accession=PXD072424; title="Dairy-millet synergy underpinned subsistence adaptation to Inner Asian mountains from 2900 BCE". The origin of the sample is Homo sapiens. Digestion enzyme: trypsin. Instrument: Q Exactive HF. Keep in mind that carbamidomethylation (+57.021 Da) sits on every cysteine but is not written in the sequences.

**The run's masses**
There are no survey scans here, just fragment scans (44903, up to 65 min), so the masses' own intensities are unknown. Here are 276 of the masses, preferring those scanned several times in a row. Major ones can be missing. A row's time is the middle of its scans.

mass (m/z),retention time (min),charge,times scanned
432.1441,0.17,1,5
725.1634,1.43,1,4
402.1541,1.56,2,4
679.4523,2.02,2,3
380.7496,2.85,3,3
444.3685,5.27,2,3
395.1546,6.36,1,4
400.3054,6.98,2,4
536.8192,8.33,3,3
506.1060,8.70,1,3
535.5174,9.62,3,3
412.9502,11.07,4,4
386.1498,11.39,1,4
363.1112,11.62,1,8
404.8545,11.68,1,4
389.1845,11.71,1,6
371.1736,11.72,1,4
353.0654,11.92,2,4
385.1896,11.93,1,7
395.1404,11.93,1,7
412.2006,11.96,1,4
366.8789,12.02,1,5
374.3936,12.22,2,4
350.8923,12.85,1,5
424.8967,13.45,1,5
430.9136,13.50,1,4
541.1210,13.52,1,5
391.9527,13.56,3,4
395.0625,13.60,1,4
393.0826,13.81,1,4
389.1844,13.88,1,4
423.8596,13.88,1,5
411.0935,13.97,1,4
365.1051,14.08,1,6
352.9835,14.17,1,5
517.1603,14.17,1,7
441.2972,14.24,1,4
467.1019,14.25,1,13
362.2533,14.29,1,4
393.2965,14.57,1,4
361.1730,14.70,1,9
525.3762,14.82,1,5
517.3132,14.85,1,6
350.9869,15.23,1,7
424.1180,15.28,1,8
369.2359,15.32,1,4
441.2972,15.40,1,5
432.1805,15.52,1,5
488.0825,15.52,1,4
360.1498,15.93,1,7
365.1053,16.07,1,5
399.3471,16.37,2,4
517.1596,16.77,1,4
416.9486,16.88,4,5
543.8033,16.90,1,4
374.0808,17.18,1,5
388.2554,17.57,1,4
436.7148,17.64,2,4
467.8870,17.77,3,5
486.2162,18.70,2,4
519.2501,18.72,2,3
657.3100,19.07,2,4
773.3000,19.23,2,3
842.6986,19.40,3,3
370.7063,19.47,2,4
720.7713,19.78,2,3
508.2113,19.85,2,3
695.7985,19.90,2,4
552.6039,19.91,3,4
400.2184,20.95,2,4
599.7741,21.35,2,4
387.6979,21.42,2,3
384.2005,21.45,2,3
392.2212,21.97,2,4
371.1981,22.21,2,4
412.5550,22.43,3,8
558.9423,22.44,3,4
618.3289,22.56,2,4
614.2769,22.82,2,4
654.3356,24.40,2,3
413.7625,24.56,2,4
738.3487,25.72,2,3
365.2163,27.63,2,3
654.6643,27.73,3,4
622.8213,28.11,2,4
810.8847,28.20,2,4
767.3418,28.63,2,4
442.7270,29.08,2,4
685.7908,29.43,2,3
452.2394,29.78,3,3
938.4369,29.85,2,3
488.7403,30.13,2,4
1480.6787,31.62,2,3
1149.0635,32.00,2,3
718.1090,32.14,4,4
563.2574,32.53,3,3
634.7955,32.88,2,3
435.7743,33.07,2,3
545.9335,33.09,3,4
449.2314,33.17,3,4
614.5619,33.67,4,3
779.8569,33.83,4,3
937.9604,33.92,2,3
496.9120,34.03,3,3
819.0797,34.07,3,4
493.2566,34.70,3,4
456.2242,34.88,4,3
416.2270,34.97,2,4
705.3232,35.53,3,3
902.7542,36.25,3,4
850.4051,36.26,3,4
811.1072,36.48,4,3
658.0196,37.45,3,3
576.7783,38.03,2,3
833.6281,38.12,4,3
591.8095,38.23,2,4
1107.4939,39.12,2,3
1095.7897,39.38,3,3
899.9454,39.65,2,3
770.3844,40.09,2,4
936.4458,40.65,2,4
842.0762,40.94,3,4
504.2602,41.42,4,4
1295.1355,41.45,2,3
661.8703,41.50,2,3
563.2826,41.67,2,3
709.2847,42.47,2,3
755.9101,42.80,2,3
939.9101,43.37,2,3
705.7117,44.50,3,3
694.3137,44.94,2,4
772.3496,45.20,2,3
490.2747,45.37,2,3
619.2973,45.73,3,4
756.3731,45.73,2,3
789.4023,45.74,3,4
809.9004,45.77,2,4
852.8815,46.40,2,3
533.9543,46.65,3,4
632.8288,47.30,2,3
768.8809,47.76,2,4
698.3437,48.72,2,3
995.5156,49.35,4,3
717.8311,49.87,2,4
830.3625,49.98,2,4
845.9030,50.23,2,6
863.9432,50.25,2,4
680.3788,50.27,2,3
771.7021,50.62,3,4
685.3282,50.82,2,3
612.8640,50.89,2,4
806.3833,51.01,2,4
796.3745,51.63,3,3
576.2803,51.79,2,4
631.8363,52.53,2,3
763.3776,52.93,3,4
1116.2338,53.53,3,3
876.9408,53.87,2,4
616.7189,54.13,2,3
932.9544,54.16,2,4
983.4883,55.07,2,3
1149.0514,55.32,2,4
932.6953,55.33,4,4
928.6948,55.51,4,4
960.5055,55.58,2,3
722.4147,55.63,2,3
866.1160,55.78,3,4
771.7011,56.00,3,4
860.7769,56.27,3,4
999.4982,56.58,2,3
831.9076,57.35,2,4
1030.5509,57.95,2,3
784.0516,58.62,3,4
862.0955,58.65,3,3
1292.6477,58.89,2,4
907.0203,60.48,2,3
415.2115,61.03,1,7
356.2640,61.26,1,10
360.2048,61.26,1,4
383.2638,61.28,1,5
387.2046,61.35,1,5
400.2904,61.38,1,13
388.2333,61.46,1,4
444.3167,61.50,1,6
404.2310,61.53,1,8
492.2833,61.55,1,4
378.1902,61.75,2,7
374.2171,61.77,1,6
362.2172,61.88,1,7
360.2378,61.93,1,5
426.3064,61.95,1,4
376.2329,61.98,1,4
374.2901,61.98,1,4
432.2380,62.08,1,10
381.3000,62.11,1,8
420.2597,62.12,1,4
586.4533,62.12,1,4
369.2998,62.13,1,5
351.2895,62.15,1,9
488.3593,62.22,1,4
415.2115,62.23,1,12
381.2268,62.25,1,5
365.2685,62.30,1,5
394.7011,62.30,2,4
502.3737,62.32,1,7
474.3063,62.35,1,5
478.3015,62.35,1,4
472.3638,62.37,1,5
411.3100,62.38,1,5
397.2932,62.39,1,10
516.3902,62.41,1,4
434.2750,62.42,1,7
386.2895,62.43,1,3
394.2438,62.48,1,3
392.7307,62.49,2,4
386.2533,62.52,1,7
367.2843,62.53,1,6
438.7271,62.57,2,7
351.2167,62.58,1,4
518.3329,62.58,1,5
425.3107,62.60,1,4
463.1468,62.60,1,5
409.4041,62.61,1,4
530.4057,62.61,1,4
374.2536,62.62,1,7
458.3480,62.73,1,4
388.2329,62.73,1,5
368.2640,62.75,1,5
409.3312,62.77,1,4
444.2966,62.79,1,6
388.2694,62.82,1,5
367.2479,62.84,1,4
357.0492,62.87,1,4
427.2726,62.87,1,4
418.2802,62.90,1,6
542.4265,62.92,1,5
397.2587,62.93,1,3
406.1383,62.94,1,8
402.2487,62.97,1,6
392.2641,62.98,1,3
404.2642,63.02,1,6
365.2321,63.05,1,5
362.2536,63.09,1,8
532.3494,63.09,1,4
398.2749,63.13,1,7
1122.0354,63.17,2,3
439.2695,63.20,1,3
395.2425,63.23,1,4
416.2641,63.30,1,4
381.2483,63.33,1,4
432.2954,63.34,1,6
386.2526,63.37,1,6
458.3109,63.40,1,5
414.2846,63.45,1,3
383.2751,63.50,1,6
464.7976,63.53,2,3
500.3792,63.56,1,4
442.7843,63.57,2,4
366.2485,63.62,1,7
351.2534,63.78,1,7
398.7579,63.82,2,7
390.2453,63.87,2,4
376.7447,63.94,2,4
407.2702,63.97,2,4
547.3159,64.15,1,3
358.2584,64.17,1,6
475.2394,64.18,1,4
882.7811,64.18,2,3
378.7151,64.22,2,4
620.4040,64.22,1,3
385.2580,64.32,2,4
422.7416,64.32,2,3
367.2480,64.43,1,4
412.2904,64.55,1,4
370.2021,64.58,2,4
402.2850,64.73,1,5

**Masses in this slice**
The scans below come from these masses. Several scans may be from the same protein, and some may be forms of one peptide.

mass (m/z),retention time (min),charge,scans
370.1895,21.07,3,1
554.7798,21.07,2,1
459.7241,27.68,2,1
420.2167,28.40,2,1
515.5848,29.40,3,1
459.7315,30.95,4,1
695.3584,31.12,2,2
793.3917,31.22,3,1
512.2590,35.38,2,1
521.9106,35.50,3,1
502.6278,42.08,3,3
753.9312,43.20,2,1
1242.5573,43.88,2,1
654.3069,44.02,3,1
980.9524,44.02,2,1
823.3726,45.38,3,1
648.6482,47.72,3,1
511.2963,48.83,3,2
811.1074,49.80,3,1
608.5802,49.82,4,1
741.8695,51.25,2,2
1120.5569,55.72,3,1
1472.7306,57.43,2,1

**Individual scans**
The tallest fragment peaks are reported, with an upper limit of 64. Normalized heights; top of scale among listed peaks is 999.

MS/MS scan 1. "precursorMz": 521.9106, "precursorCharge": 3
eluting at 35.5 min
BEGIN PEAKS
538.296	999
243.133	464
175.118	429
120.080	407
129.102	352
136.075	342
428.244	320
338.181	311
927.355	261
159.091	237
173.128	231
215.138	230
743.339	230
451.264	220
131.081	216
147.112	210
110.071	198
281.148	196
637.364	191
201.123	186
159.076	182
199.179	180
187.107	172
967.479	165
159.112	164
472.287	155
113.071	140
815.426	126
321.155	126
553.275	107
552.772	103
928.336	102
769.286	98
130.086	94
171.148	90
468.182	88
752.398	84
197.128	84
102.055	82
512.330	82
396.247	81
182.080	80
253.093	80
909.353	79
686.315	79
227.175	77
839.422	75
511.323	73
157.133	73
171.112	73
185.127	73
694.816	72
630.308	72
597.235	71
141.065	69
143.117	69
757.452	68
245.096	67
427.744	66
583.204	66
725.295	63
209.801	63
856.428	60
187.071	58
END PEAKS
Best hit: GTWDHGASDVSLYR [99%]
Protein: Collagen alpha-1(XII) chain (COL12A1, Q99715)
Assignments:
y4	538.296
y1	175.118
imm(Y)	136.075
y2	338.181
b9	927.355
imm(W)	159.091
SL-28 internal	173.128
y3	451.264
a2	131.081
imm(H)	110.071
y5	637.364
SL internal	201.123
b2	159.076
VS internal	187.107
y9	967.479
VS-28 internal	159.112
y2-17	321.155
y10^2+ isotope	553.275
y10^2+	552.772
DH internal	253.093
b9-18	909.353
y7	839.422
y12-17^2+	694.816
b5	597.235
b2-18	141.065
b7	725.295

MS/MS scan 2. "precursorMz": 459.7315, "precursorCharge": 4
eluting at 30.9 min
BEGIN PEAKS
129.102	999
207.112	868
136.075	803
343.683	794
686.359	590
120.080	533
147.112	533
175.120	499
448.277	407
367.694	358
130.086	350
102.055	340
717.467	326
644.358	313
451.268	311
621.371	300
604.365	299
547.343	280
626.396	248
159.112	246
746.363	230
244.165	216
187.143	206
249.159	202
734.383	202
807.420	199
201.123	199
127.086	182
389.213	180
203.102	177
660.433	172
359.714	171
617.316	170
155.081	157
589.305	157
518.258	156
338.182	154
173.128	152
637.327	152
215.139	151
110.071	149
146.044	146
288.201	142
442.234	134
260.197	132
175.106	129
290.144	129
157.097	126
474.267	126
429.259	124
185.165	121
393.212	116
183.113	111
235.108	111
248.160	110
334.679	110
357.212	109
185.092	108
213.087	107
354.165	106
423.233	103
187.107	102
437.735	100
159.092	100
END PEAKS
Best hit: YKTPEEDVKEVEVDR [99%]
Protein: Collagen alpha-1(XII) chain (COL12A1, Q99715)
Assignments:
imm(Y)	136.075
y1	175.120
imm(E)	102.055
y6	746.363
y3	389.213
y5	617.316
y4	518.258
y2	290.144
b3	393.212
y7^2+	437.735

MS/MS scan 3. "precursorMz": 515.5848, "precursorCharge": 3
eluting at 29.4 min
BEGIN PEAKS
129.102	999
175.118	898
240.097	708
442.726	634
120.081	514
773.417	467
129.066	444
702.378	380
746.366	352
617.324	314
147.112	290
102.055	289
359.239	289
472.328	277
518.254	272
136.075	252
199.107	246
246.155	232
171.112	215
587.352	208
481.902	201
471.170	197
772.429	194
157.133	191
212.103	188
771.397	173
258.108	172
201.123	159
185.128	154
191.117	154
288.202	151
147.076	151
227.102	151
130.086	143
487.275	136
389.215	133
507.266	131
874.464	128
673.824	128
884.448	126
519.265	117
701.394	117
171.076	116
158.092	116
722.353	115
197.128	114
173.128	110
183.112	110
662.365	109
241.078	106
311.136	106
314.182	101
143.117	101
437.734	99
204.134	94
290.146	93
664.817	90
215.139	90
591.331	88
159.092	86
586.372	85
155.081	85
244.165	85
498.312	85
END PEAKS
Against scan 2, the neutral mass is about 291.16 Da lighter. Recurring here: scan 2's y1, y2, y3, y4, y5, y6 and y7^2+.
Best hit: TPEEDVKEVEVDR [99%]
Protein: Collagen alpha-1(XII) chain (COL12A1, Q99715)
Assignments:
y1	175.118
y6	746.366
y5	617.324
imm(E)	102.055
y4	518.254
b2	199.107
a2	171.112
y12^3+	481.902
PEED internal	471.170
y3	389.215
y7	874.464
y11^2+	673.824
y1-17	158.092
y12^2+	722.353
y7^2+	437.734
y2	290.146
y11-18^2+	664.817

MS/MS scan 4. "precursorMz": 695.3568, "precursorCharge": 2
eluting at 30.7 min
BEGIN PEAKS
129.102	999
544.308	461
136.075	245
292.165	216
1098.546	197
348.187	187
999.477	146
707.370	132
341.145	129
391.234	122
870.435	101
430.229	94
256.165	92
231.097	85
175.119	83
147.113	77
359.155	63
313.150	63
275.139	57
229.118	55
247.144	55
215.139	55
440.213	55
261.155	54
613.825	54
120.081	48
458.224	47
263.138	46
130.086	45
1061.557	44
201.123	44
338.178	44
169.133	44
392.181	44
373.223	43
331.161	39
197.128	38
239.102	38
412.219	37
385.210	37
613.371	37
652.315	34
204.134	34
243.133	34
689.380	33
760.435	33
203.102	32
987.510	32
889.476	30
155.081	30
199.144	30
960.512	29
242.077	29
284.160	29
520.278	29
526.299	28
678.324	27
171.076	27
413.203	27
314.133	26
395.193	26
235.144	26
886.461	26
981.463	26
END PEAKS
Best hit: YKVEYYPVSGGK [99%]
Protein: Collagen alpha-1(XII) chain (COL12A1, Q99715)
Assignments:
y1-18	129.102
y6	544.308
imm(Y)	136.075
b2	292.165
y10	1098.546
y4	348.187
y9	999.477
y7	707.370
b3	391.234
y8	870.435
y5-17	430.229
y1	147.113
b2-17	275.139
VE internal	229.118
y3	261.155
y11^2+	613.825
y1-17	130.086
VE-28 internal	201.123
PV-28 internal	169.133
VEY internal	392.181
b3-18	373.223
y4-17	331.161
PV internal	197.128
y2	204.134
PVS internal	284.160
b4	520.278
y6-18	526.299
y9-18	981.463

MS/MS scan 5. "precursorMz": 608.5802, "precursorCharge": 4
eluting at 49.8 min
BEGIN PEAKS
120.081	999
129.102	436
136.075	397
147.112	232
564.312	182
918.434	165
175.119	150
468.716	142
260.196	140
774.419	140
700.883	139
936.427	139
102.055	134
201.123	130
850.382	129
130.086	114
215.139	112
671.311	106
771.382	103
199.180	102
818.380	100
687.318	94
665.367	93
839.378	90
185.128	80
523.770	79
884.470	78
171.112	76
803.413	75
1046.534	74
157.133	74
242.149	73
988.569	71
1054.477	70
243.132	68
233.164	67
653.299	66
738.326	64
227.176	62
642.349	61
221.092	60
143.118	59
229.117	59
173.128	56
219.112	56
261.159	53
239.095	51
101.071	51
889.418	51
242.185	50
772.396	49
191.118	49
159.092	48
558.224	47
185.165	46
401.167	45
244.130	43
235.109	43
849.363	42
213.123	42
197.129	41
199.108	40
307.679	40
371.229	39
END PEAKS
Best hit: LKDEGVELFAIGIKN(deam)ADEVELK [98%]
Protein: Collagen alpha-1(XII) chain (COL12A1, Q99715)
Assignments:
imm(F)	120.081
y1-18	129.102
y1	147.112
y8	918.434
y2	260.196
y14^2+	774.419
y13^2+	700.883
imm(E)	102.055
y1-17	130.086
b7	771.382
y12^2+	665.367
y9^2+	523.770
b8	884.470
y7	803.413
y9	1046.534
AIG internal	242.149
b6	642.349
b2	242.185
DEGV internal	401.167
y3-18	371.229

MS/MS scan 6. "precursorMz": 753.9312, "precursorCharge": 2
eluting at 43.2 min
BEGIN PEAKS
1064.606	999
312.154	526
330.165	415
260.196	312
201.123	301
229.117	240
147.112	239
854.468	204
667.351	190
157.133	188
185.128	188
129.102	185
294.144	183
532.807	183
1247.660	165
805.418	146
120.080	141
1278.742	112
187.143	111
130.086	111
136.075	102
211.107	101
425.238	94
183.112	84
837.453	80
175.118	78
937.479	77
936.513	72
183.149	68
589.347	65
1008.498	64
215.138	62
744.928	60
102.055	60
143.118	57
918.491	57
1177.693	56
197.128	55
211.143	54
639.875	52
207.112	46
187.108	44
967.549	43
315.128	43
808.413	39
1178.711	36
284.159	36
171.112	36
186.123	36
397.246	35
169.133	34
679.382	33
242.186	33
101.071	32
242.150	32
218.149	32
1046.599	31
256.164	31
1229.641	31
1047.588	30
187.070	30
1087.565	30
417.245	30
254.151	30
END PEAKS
Best hit: EVTLPLPRPQ(deam)DLK [95%]
Protein: Collagen alpha-1(XII) chain (COL12A1, Q99715)
Assignments:
y9	1064.606
b3-18	312.154
b3	330.165
y2	260.196
a2	201.123
b2	229.117
y1	147.112
y7	854.468
y1-18	129.102
y9^2+	532.807
b11	1247.660
y11	1278.742
TL-28 internal	187.143
y1-17	130.086
b2-18	211.107
b4-18	425.238
LP-28 internal	183.149
y10^2+	589.347
TL internal	215.138
p-18^2+	744.928
a1	102.055
y10	1177.693
TL-18 internal	197.128
LP internal	211.143
y11^2+	639.875
y8	967.549
y2-18	242.186
y9-18	1046.599
b11-18	1229.641
y9-17	1047.588

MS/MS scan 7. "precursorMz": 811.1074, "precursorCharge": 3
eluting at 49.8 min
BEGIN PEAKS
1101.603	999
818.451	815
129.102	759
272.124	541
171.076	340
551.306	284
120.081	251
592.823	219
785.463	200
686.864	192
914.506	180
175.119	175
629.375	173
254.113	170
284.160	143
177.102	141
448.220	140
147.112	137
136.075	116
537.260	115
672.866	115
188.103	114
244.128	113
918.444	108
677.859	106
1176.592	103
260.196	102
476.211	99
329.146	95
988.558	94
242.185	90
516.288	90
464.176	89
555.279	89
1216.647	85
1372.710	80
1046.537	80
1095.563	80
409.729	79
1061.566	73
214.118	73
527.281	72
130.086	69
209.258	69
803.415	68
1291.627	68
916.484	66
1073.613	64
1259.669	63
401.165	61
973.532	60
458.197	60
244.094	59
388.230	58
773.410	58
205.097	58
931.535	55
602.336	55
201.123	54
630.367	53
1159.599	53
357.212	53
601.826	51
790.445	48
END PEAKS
Same neutral mass as scan 5, in a different charge state and at about the same time. Shared peaks include scan 5's b2, y1, y2, y7, y8 and y9.
Best hit: LKDEGVELFAIGIKN(deam)ADEVELK [90%]
Protein: Collagen alpha-1(XII) chain (COL12A1, Q99715)
Assignments:
y1-18	129.102
imm(F)	120.081
y1	147.112
y8	918.444
y2	260.196
b2	242.185
y11	1216.647
y9	1046.537
y20^2+	1095.563
y1-17	130.086
y7	803.415
y18^2+	973.532
y21^3+	773.410
y10	1159.599
b3	357.212

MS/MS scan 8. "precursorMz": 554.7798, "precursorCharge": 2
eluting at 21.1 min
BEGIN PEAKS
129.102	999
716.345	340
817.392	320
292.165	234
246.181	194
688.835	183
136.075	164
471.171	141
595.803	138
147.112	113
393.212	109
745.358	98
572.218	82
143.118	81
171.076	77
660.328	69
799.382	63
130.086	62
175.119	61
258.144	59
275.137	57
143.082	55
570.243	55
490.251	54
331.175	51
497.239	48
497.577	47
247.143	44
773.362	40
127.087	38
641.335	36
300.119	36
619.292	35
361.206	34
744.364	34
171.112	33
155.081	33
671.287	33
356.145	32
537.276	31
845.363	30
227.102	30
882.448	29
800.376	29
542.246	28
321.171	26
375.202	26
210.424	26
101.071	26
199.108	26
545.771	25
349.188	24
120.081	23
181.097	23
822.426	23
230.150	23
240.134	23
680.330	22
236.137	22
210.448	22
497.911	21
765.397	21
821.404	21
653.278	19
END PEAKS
Best hit: YKTPEEDVK [99%]
Protein: Collagen alpha-1(XII) chain (COL12A1, Q99715)
Assignments:
y1-18	129.102
y6	716.345
y7	817.392
b2	292.165
y2	246.181
imm(Y)	136.075
PEED internal	471.171
y1	147.112
b3	393.212
y7-18	799.382
y1-17	130.086
b2-17	275.137
PEEDV internal	570.243
y4	490.251
y5	619.292
y3	361.206
PEE internal	356.145
b7-18	845.363
b3-18	375.202
p-18^2+	545.771

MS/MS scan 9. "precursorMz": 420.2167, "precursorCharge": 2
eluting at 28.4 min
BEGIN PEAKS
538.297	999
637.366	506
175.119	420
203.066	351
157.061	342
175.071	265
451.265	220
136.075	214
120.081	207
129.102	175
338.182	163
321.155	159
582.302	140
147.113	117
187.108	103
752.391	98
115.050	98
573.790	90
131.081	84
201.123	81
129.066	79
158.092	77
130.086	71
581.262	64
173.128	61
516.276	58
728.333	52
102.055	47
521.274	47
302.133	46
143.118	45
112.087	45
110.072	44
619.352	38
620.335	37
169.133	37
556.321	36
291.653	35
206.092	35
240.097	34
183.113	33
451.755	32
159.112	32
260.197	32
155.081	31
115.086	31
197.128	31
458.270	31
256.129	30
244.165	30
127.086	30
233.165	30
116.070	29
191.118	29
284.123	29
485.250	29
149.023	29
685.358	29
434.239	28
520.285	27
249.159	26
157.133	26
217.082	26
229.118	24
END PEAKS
Against scan 1, the neutral mass is about 724.29 Da lighter. The peaks in common include that scan's y1, y2, y3, y4 and y5. Moved by the same mass: scan 1's b9 to 203.066 (b2 here).
Best hit: SDVSLYR [99%]
Protein: Collagen alpha-1(XII) chain (COL12A1, Q99715)
Assignments:
y4	538.297
y5	637.366
y1	175.119
b2	203.066
a2	175.071
y3	451.265
imm(Y)	136.075
y2	338.182
y2-17	321.155
VS internal	187.108
y6	752.391
SL internal	201.123
y1-17	158.092
SL-28 internal	173.128
y4-17	521.274
b3	302.133
imm(R-17)	112.087
y5-18	619.352
y5-17	620.335
SL-18 internal	183.113
VS-28 internal	159.112
b3-18	284.123
y3-17	434.239
y4-18	520.285

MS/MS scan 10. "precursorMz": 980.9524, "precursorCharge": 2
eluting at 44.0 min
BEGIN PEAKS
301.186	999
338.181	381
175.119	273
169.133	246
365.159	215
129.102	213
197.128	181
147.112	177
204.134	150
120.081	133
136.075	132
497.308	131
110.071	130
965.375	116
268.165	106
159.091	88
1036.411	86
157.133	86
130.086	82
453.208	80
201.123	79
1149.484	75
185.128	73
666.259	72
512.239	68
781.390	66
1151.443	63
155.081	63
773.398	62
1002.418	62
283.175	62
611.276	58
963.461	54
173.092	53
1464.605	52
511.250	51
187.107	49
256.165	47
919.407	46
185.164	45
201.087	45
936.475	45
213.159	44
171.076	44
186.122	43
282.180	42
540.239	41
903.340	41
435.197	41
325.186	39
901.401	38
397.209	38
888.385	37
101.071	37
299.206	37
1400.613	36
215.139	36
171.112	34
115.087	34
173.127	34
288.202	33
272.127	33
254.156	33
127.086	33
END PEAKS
Best hit: DVTHSTM(ox)N(deam)VFWEPVPGK [90%]
Protein: Collagen alpha-1(XII) chain (COL12A1, Q99715)
Assignments:
y3	301.186
VTH internal	338.181
y1-18	129.102
y1	147.112
y2	204.134
imm(F)	120.081
y5	497.308
imm(H)	110.071
imm(W)	159.091
y1-17	130.086
b4	453.208
b10	1149.484
b9	1002.418
y3-18	283.175
b12	1464.605
a2	187.107
y2-18	186.122
b5	540.239
b8	903.340
b4-18	435.197
b12-64	1400.613

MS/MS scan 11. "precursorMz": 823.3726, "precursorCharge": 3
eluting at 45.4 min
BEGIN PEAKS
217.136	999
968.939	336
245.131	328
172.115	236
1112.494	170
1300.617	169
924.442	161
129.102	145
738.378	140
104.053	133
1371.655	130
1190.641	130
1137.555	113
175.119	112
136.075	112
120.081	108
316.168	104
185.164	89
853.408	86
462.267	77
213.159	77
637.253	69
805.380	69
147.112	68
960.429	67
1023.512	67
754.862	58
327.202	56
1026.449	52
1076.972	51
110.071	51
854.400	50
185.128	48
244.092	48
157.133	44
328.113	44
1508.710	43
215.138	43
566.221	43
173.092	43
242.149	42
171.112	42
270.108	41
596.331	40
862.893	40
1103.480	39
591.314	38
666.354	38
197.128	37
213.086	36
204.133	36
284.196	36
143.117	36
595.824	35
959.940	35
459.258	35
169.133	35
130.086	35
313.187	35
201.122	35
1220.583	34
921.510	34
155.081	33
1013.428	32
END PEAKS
Best hit: MIATDPDDTHAYNVADFESLSR [99%]
Protein: Collagen alpha-1(XII) chain (COL12A1, Q99715)
Assignments:
a2	217.136
y17^2+	968.939
b2	245.131
y20^2+	1112.494
y11	1300.617
y8	924.442
y6	738.378
imm(M)	104.053
y12	1371.655
y10	1137.555
y1	175.119
imm(Y)	136.075
imm(F)	120.081
b3	316.168
y7	853.408
y4	462.267
PDDTHA internal	637.253
y14^2+	805.380
y17-17^2+	960.429
y9	1023.512
y13^2+	754.862
y18^2+	1026.449
y19^2+	1076.972
imm(H)	110.071
IA internal	185.128
IA-28 internal	157.133
DPD internal	328.113
y13	1508.710
PDDTH internal	566.221
AT internal	173.092
VA internal	171.112
y15^2+	862.893
y20-18^2+	1103.480
y5	591.314
DP internal	213.086
VA-28 internal	143.117
y17-18^2+	959.940
SL internal	201.122
AT-18 internal	155.081

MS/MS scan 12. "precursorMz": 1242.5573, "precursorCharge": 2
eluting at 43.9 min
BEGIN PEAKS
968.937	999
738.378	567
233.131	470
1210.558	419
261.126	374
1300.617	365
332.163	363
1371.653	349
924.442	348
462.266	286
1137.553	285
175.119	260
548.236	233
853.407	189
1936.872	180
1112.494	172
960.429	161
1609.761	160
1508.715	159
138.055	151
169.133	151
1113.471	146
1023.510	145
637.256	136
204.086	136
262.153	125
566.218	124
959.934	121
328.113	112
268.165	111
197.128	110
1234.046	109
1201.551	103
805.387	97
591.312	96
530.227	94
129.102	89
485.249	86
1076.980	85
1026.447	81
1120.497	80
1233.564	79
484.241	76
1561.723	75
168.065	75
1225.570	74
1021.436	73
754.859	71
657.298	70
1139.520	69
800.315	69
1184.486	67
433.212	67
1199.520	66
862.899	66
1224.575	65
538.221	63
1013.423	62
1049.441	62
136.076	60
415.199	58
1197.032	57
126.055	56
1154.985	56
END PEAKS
Relative to scan 11, this peptide measures about 16.00 Da heavier. Recurring here: scan 11's y13, y13^2+, y14^2+, y15^2+, y17^2+, y18^2+, y19^2+ and y20^2+. Moved by the same mass: that scan's b3 to 332.163.
Best hit: M(ox)IATDPDDTHAYNVADFESLSR [99%]
Protein: Collagen alpha-1(XII) chain (COL12A1, Q99715)
Assignments:
y17^2+	968.937
y6	738.378
a2	233.131
p-64^2+	1210.558
b2	261.126
y11	1300.617
b3	332.163
y12	1371.653
y8	924.442
y4	462.266
y10	1137.553
y1	175.119
b5	548.236
y7	853.407
y17	1936.872
y20^2+	1112.494
y17-17^2+	960.429
y14	1609.761
y13	1508.715
y9	1023.510
PDDTHA internal	637.256
y2	262.153
PDDTH internal	566.218
y17-18^2+	959.934
DPD internal	328.113
b3-64	268.165
b2-64	197.128
p-17^2+	1234.046
y14^2+	805.387
y5	591.312
b5-18	530.227
y19^2+	1076.980
y18^2+	1026.447
b11-64	1120.497
b5-64	484.241
y13^2+	754.859
b11	1184.486
b4	433.212
y15^2+	862.899
imm(Y)	136.076
b4-18	415.199

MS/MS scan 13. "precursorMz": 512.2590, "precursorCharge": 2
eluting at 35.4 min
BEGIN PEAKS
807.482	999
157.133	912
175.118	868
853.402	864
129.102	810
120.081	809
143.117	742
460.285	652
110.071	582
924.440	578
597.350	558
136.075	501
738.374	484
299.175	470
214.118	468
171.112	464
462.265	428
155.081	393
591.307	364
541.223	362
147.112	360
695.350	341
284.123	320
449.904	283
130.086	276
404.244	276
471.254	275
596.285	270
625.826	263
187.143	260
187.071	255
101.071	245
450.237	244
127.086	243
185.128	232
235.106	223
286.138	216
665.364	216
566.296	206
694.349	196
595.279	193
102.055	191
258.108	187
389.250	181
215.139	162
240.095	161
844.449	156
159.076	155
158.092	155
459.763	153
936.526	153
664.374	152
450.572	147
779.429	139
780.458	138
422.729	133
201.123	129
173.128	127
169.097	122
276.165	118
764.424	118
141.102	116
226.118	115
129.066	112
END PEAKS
Against scan 11, the neutral mass is about 1444.59 Da lighter. The peaks in common include that scan's y1, y4, y5, y6, y7 and y8.
Best hit: VADFESLSR [99%]
Protein: Collagen alpha-1(XII) chain (COL12A1, Q99715)
Assignments:
y1	175.118
y7	853.402
imm(F)	120.081
a2	143.117
y8	924.440
y6	738.374
b2	171.112
y4	462.265
y5	591.307
b3	286.138
imm(E)	102.055
y1-17	158.092

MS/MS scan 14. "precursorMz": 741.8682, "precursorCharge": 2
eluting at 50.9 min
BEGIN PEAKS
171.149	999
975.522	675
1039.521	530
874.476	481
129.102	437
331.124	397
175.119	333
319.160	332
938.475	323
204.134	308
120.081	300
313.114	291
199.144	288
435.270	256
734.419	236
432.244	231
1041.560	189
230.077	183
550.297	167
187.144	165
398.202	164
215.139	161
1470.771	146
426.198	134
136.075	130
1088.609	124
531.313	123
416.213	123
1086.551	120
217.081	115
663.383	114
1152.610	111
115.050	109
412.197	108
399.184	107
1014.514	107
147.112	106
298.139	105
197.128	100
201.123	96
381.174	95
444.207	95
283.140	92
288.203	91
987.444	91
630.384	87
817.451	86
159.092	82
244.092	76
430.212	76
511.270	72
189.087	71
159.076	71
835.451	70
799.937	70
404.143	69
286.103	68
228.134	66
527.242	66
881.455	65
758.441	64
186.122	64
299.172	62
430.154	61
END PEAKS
Best hit: GGN(deam)TLTGM(ox)ALN(deam)FIR [98%]
Protein: Collagen alpha-1(XII) chain (COL12A1, Q99715)
Assignments:
y9-64	975.522
y9	1039.521
y8-64	874.476
b4	331.124
y1	175.119
y8	938.475
imm(F)	120.081
b4-18	313.114
y3	435.270
y6	734.419
b3	230.077
y4	550.297
b5-18	426.198
y10-64	1088.609
a5	416.213
y5	663.383
y10	1152.610
b2	115.050
b5	444.207
y2	288.203
y7-64	817.451
b6-18	527.242
y7	881.455

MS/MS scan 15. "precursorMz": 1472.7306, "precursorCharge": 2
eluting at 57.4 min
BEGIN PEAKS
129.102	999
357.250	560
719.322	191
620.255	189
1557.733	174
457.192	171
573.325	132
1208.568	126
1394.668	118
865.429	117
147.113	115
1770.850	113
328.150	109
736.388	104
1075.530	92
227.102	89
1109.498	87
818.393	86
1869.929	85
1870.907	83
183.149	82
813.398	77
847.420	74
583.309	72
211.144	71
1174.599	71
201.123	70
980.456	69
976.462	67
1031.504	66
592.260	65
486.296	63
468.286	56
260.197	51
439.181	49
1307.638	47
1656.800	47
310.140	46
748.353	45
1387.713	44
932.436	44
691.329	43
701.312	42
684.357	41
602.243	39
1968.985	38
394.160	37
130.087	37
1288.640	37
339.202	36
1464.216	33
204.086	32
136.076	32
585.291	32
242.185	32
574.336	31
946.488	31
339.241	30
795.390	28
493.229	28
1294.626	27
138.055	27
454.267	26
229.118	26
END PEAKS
Best hit: DLKPETEYVVNVYSVVEDEYSEPLK [90%]
Protein: Collagen alpha-1(XII) chain (COL12A1, Q99715)
Assignments:
y1-18	129.102
y3	357.250
PETEYV internal	719.322
PETEY internal	620.255
y13	1557.733
PETE internal	457.192
y5	573.325
y10	1208.568
y12	1394.668
y7	865.429
y1	147.113
y15	1770.850
PET internal	328.150
y6	736.388
b9	1075.530
PE internal	227.102
y9	1109.498
PL-28 internal	183.149
b7	813.398
y7-18	847.420
b5	583.309
PL internal	211.144
b10	1174.599
a2	201.123
y8	980.456
b8	976.462
b18-18^2+	1031.504
y4	486.296
y4-18	468.286
y2	260.197
y11	1307.638
y14	1656.800
PET-18 internal	310.140
b12	1387.713
b6	684.357
y17	1968.985
TEY internal	394.160
y1-17	130.087
b11	1288.640
b3-18	339.202
p-17^2+	1464.216
imm(Y)	136.076
y2-18	242.185
y3-18	339.241
b7-18	795.390
TEYV internal	493.229
b4	454.267
b2	229.118

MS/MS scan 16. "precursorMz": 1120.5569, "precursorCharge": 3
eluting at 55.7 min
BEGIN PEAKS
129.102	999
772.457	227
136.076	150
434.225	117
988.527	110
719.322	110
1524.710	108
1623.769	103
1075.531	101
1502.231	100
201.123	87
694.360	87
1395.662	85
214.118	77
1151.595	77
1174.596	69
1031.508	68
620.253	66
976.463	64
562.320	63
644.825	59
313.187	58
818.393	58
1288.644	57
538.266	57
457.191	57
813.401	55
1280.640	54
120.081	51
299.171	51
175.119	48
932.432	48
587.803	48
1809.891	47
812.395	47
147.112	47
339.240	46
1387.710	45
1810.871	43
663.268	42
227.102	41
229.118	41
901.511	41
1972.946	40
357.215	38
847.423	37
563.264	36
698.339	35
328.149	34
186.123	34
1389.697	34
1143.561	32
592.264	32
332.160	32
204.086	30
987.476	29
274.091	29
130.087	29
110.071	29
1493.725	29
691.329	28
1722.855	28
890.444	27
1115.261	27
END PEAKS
Relative to scan 15, the neutral mass is about 415.20 Da heavier. Shared peaks include scan 15's b2, b7, b8, b9, b10, b11, b12 and y1. Shifted by that mass: scan 15's y3 to 772.457 (y7 here), y4 to 901.511 (y8 here), y5 to 988.527 (y9 here), y6 to 1151.595 (y10 here), y7 to 1280.640 (y11 here).
Best hit: DLKPETEYVVNVYSVVEDEYSEPLKGTEK [99%]
Protein: Collagen alpha-1(XII) chain (COL12A1, Q99715)
Assignments:
y1-18	129.102
y7	772.457
imm(Y)	136.076
y4	434.225
y9	988.527
PETEYV internal	719.322
y13	1524.710
y14	1623.769
b9	1075.531
y26^2+	1502.231
a2	201.123
b12^2+	694.360
y12	1395.662
VN internal	214.118
y10	1151.595
b10	1174.596
b18-18^2+	1031.508
PETEY internal	620.253
b8	976.463
y5	562.320
b11^2+	644.825
VVN internal	313.187
b11	1288.644
b9^2+	538.266
PETE internal	457.191
b7	813.401
y11	1280.640
b10^2+	587.803
y16	1809.891
y14^2+	812.395
y1	147.112
LKP internal	339.240
b12	1387.710
PE internal	227.102
b2	229.118
y8	901.511
y17	1972.946
b3	357.215
y12^2+	698.339
PET internal	328.149
KG internal	186.123
y1-17	130.087
y26-17^2+	1493.725
y15	1722.855

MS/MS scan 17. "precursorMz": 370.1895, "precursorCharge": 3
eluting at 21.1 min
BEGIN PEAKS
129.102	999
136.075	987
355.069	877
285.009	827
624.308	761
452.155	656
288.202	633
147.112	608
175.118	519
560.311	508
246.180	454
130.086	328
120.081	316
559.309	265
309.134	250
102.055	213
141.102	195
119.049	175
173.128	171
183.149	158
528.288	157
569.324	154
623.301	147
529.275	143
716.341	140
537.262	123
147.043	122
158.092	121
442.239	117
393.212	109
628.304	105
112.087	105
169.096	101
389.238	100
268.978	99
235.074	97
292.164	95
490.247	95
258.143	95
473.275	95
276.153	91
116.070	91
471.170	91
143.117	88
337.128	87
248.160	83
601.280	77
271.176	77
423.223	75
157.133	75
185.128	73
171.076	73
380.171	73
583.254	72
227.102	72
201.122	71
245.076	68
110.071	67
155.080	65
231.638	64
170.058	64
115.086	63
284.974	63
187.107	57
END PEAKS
The same neutral mass as scan 8, at another charge and at about the same time. The peaks in common include scan 8's b2, b3, y1, y2, y4 and y6.
Best hit: YKTPEEDVK [99%]
Protein: Collagen alpha-1(XII) chain (COL12A1, Q99715)
Assignments:
y1-18	129.102
imm(Y)	136.075
y1	147.112
y2	246.180
y1-17	130.086
imm(E)	102.055
y6	716.341
b3	393.212
b2	292.164
y4	490.247
PEED internal	471.170
y5-18	601.280

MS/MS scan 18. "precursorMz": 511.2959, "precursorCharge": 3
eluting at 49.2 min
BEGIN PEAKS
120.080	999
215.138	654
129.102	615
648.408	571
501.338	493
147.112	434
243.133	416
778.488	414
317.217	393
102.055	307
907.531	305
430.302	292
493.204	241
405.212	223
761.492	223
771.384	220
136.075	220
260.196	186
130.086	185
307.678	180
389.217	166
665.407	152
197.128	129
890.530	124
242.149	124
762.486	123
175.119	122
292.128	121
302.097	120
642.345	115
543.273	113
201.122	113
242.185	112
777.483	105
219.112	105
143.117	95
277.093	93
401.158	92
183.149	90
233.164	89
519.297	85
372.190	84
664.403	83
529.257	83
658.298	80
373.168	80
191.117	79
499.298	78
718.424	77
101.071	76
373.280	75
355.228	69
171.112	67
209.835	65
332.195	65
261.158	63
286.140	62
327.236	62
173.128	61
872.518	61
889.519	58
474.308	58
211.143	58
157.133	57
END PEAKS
Against scan 5, the neutral mass is about 899.43 Da lighter. Recurring here: scan 5's b2, b6, b7, y1 and y2.
Best hit: LKDEGVELFAIGIK [99%]
Protein: Collagen alpha-1(XII) chain (COL12A1, Q99715)
Assignments:
imm(F)	120.080
y1-18	129.102
y6	648.408
y5	501.338
y1	147.112
y3	317.217
imm(E)	102.055
y4	430.302
y7	761.492
b7	771.384
y2	260.196
y1-17	130.086
FAIG internal	389.217
y8	890.530
AIG internal	242.149
DEG internal	302.097
b6	642.345
b5	543.273
b2	242.185
KDE internal	373.168
LFA internal	332.195
EGV internal	286.140
y8-18	872.518

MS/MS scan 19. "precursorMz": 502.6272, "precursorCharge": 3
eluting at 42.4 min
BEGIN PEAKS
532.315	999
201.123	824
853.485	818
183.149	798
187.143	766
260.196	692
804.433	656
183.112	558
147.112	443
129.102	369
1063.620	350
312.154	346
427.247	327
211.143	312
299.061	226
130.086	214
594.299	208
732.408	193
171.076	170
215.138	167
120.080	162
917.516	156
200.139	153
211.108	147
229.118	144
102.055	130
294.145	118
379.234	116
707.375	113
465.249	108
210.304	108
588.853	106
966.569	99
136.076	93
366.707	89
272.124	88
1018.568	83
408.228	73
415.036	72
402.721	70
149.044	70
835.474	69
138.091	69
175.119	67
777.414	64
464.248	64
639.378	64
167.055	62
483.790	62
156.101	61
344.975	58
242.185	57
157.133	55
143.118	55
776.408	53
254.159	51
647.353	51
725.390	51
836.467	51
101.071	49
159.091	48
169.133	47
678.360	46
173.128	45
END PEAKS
Relative to scan 6, the neutral mass is about 0.99 Da lighter. The peaks in common include that scan's b2, y1 and y2. Moved by the same mass, divided by the ion's charge: that scan's y7 to 853.485, y8 to 966.569, y9 to 1063.620, y9^2+ to 532.315, y10^2+ to 588.853.
Best hit: EVTLPLPRPQDLK [99%]
Protein: Collagen alpha-1(XII) chain (COL12A1, Q99715)
Assignments:
y9^2+	532.315
a2	201.123
y7	853.485
LP-28 internal	183.149
TL-28 internal	187.143
y2	260.196
y1	147.112
y1-18	129.102
y9	1063.620
b3-18	312.154
y7^2+	427.247
LP internal	211.143
y1-17	130.086
PRPQD internal	594.299
TL internal	215.138
b2-18	211.108
b2	229.118
a1	102.055
y10^2+	588.853
y8	966.569
y7-18	835.474
y11^2+	639.378
y8^2+	483.790
y2-18	242.185
PR internal	254.159
y7-17	836.467
imm(Q)	101.071

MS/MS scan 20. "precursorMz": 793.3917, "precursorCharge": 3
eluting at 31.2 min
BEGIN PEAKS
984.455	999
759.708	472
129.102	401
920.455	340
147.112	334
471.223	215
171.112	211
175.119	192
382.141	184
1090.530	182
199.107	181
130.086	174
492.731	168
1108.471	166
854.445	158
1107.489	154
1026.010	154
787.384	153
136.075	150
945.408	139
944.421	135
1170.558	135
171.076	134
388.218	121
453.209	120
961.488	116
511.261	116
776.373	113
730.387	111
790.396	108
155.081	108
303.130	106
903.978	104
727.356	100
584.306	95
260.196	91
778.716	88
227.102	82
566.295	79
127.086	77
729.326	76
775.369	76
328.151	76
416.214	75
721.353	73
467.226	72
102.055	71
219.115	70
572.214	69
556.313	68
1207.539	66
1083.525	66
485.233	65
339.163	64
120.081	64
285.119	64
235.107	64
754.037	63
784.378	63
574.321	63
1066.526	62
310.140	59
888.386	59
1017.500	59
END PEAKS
Compared with scan 3, the neutral mass is about 833.42 Da heavier. The peaks in common include scan 3's b2. Moved by the same mass, divided by the ion's charge: scan 3's y7^2+ to 854.445 (y15^2+ here), y11^2+ to 1090.530 (y19^2+ here), y12^3+ to 759.708 (y20^3+ here).
Best hit: TPEEDVKEVEVDRSETSTSLK [90%]
Protein: Collagen alpha-1(XII) chain (COL12A1, Q99715)
Assignments:
y20^3+	759.708
y1-18	129.102
y1	147.112
a2	171.112
y19^2+	1090.530
b2	199.107
y1-17	130.086
y15^2+	854.445
y18^2+	1026.010
p-18^3+	787.384
y17^2+	961.488
y14^2+	790.396
y16^2+	903.978
y19^3+	727.356
y2	260.196
b3	328.151
imm(E)	102.055
b5	572.214
b3-18	310.140
y18-17^2+	1017.500

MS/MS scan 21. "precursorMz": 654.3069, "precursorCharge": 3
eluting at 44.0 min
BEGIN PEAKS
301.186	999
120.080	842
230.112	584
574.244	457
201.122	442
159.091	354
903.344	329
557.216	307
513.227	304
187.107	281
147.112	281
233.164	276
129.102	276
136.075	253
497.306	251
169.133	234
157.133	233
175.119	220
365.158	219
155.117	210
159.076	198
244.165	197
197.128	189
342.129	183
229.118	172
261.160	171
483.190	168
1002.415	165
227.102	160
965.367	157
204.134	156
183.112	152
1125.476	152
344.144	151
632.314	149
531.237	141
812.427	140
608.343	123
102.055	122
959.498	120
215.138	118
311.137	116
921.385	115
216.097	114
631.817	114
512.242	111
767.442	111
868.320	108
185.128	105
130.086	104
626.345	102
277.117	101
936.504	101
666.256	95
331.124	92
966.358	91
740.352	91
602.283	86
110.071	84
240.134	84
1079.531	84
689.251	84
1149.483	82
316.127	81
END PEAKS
The same neutral mass as scan 10, at another charge and at about the same time. Recurring here: scan 10's b8, b9, b10, y1, y2, y3 and y5.
Best hit: DVTHSTM(ox)N(deam)VFWEPVPGK [90%]
Protein: Collagen alpha-1(XII) chain (COL12A1, Q99715)
Assignments:
y3	301.186
imm(F)	120.080
imm(W)	159.091
b8	903.344
a2	187.107
y1	147.112
y1-18	129.102
y5	497.306
b9	1002.415
y2	204.134
y7	812.427
y6-18	608.343
imm(E)	102.055
y8	959.498
y1-17	130.086
y6	626.345
imm(H)	110.071
b10	1149.483

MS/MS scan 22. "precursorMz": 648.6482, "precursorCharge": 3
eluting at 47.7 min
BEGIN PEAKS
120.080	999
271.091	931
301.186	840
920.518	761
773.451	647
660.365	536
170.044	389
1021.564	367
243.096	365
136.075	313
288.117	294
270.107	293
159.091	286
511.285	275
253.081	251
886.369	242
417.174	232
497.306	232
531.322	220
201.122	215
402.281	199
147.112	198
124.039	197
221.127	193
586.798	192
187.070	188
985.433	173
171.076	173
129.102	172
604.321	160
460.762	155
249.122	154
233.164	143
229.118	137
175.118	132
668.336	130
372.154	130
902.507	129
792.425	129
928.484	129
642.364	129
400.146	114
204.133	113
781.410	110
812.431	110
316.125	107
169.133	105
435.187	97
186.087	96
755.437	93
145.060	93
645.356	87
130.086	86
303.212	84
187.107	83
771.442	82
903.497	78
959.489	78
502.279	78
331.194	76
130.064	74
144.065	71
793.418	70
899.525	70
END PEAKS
Relative to scan 10, the neutral mass is about 16.97 Da lighter. Recurring here: scan 10's y1, y2, y3 and y5. Shifted by that mass: scan 10's b8 to 886.369, b9 to 985.433.
Best hit: DVTHSTMNVFWEPVPGK [99%]
Protein: Collagen alpha-1(XII) chain (COL12A1, Q99715)
Assignments:
imm(F)	120.080
y3	301.186
imm(W)	159.091
b8	886.369
y5	497.306
y1	147.112
y10^2+	586.798
b9	985.433
y1-18	129.102
y2	204.133
y7	812.431
y1-17	130.086
a2	187.107
y8	959.489

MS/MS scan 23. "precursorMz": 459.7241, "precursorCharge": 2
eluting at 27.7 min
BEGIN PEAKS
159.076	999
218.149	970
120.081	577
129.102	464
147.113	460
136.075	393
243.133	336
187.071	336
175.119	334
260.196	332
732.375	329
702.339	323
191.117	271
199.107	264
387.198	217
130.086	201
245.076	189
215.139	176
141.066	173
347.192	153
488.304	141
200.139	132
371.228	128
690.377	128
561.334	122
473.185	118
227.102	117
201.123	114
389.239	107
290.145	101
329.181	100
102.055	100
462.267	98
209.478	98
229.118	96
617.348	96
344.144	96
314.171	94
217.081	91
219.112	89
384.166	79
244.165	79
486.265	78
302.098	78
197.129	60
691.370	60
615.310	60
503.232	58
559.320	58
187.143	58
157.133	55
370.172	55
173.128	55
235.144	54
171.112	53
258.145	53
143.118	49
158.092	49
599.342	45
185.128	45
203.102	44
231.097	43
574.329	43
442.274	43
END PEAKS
Best hit: N(deam)ADEVELK [98%]
Protein: Collagen alpha-1(XII) chain (COL12A1, Q99715)
Assignments:
a2	159.076
y1-18	129.102
y1	147.113
b2	187.071
y2	260.196
y6	732.375
y1-17	130.086
y4	488.304
y3-18	371.228
DEVE internal	473.185
y3	389.239
imm(E)	102.055
y5	617.348
DEV internal	344.144
b3	302.098
y5-18	599.342

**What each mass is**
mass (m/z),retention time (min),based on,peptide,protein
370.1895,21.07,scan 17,YKTPEEDVK,COL12A1
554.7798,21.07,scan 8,YKTPEEDVK,COL12A1
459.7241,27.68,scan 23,N(deam)ADEVELK,COL12A1
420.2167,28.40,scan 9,SDVSLYR,COL12A1
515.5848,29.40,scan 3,TPEEDVKEVEVDR,COL12A1
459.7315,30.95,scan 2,YKTPEEDVKEVEVDR,COL12A1
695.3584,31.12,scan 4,YKVEYYPVSGGK,COL12A1
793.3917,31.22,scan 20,TPEEDVKEVEVDRSETSTSLK,COL12A1
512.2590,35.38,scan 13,VADFESLSR,COL12A1
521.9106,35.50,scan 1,GTWDHGASDVSLYR,COL12A1
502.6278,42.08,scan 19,EVTLPLPRPQDLK,COL12A1
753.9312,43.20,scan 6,EVTLPLPRPQ(deam)DLK,COL12A1
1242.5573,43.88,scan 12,M(ox)IATDPDDTHAYNVADFESLSR,COL12A1
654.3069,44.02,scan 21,DVTHSTM(ox)N(deam)VFWEPVPGK,COL12A1
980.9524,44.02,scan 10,DVTHSTM(ox)N(deam)VFWEPVPGK,COL12A1
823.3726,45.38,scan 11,MIATDPDDTHAYNVADFESLSR,COL12A1
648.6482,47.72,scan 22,DVTHSTMNVFWEPVPGK,COL12A1
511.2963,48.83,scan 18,LKDEGVELFAIGIK,COL12A1
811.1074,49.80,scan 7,LKDEGVELFAIGIKN(deam)ADEVELK,COL12A1
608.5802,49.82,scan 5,LKDEGVELFAIGIKN(deam)ADEVELK,COL12A1
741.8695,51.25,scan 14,GGN(deam)TLTGM(ox)ALN(deam)FIR,COL12A1
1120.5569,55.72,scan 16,DLKPETEYVVNVYSVVEDEYSEPLKGTEK,COL12A1
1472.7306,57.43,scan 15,DLKPETEYVVNVYSVVEDEYSEPLK,COL12A1

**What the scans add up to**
- Scans 1, 2, 3, 4, 5, 6, 7, 8, 9, 10, 11, 12, 13, 14, 15, 16, 17, 18, 19, 20, 21, 22 and 23: 17 peptides of Collagen alpha-1(XII) chain (COL12A1, Q99715). These scans cover residues 1273-1286, 1323-1366, 1415-1426, 1443-1471, 1561-1573, 1576-1592, 1600-1622 and 1673-1686 of its 3063 residues.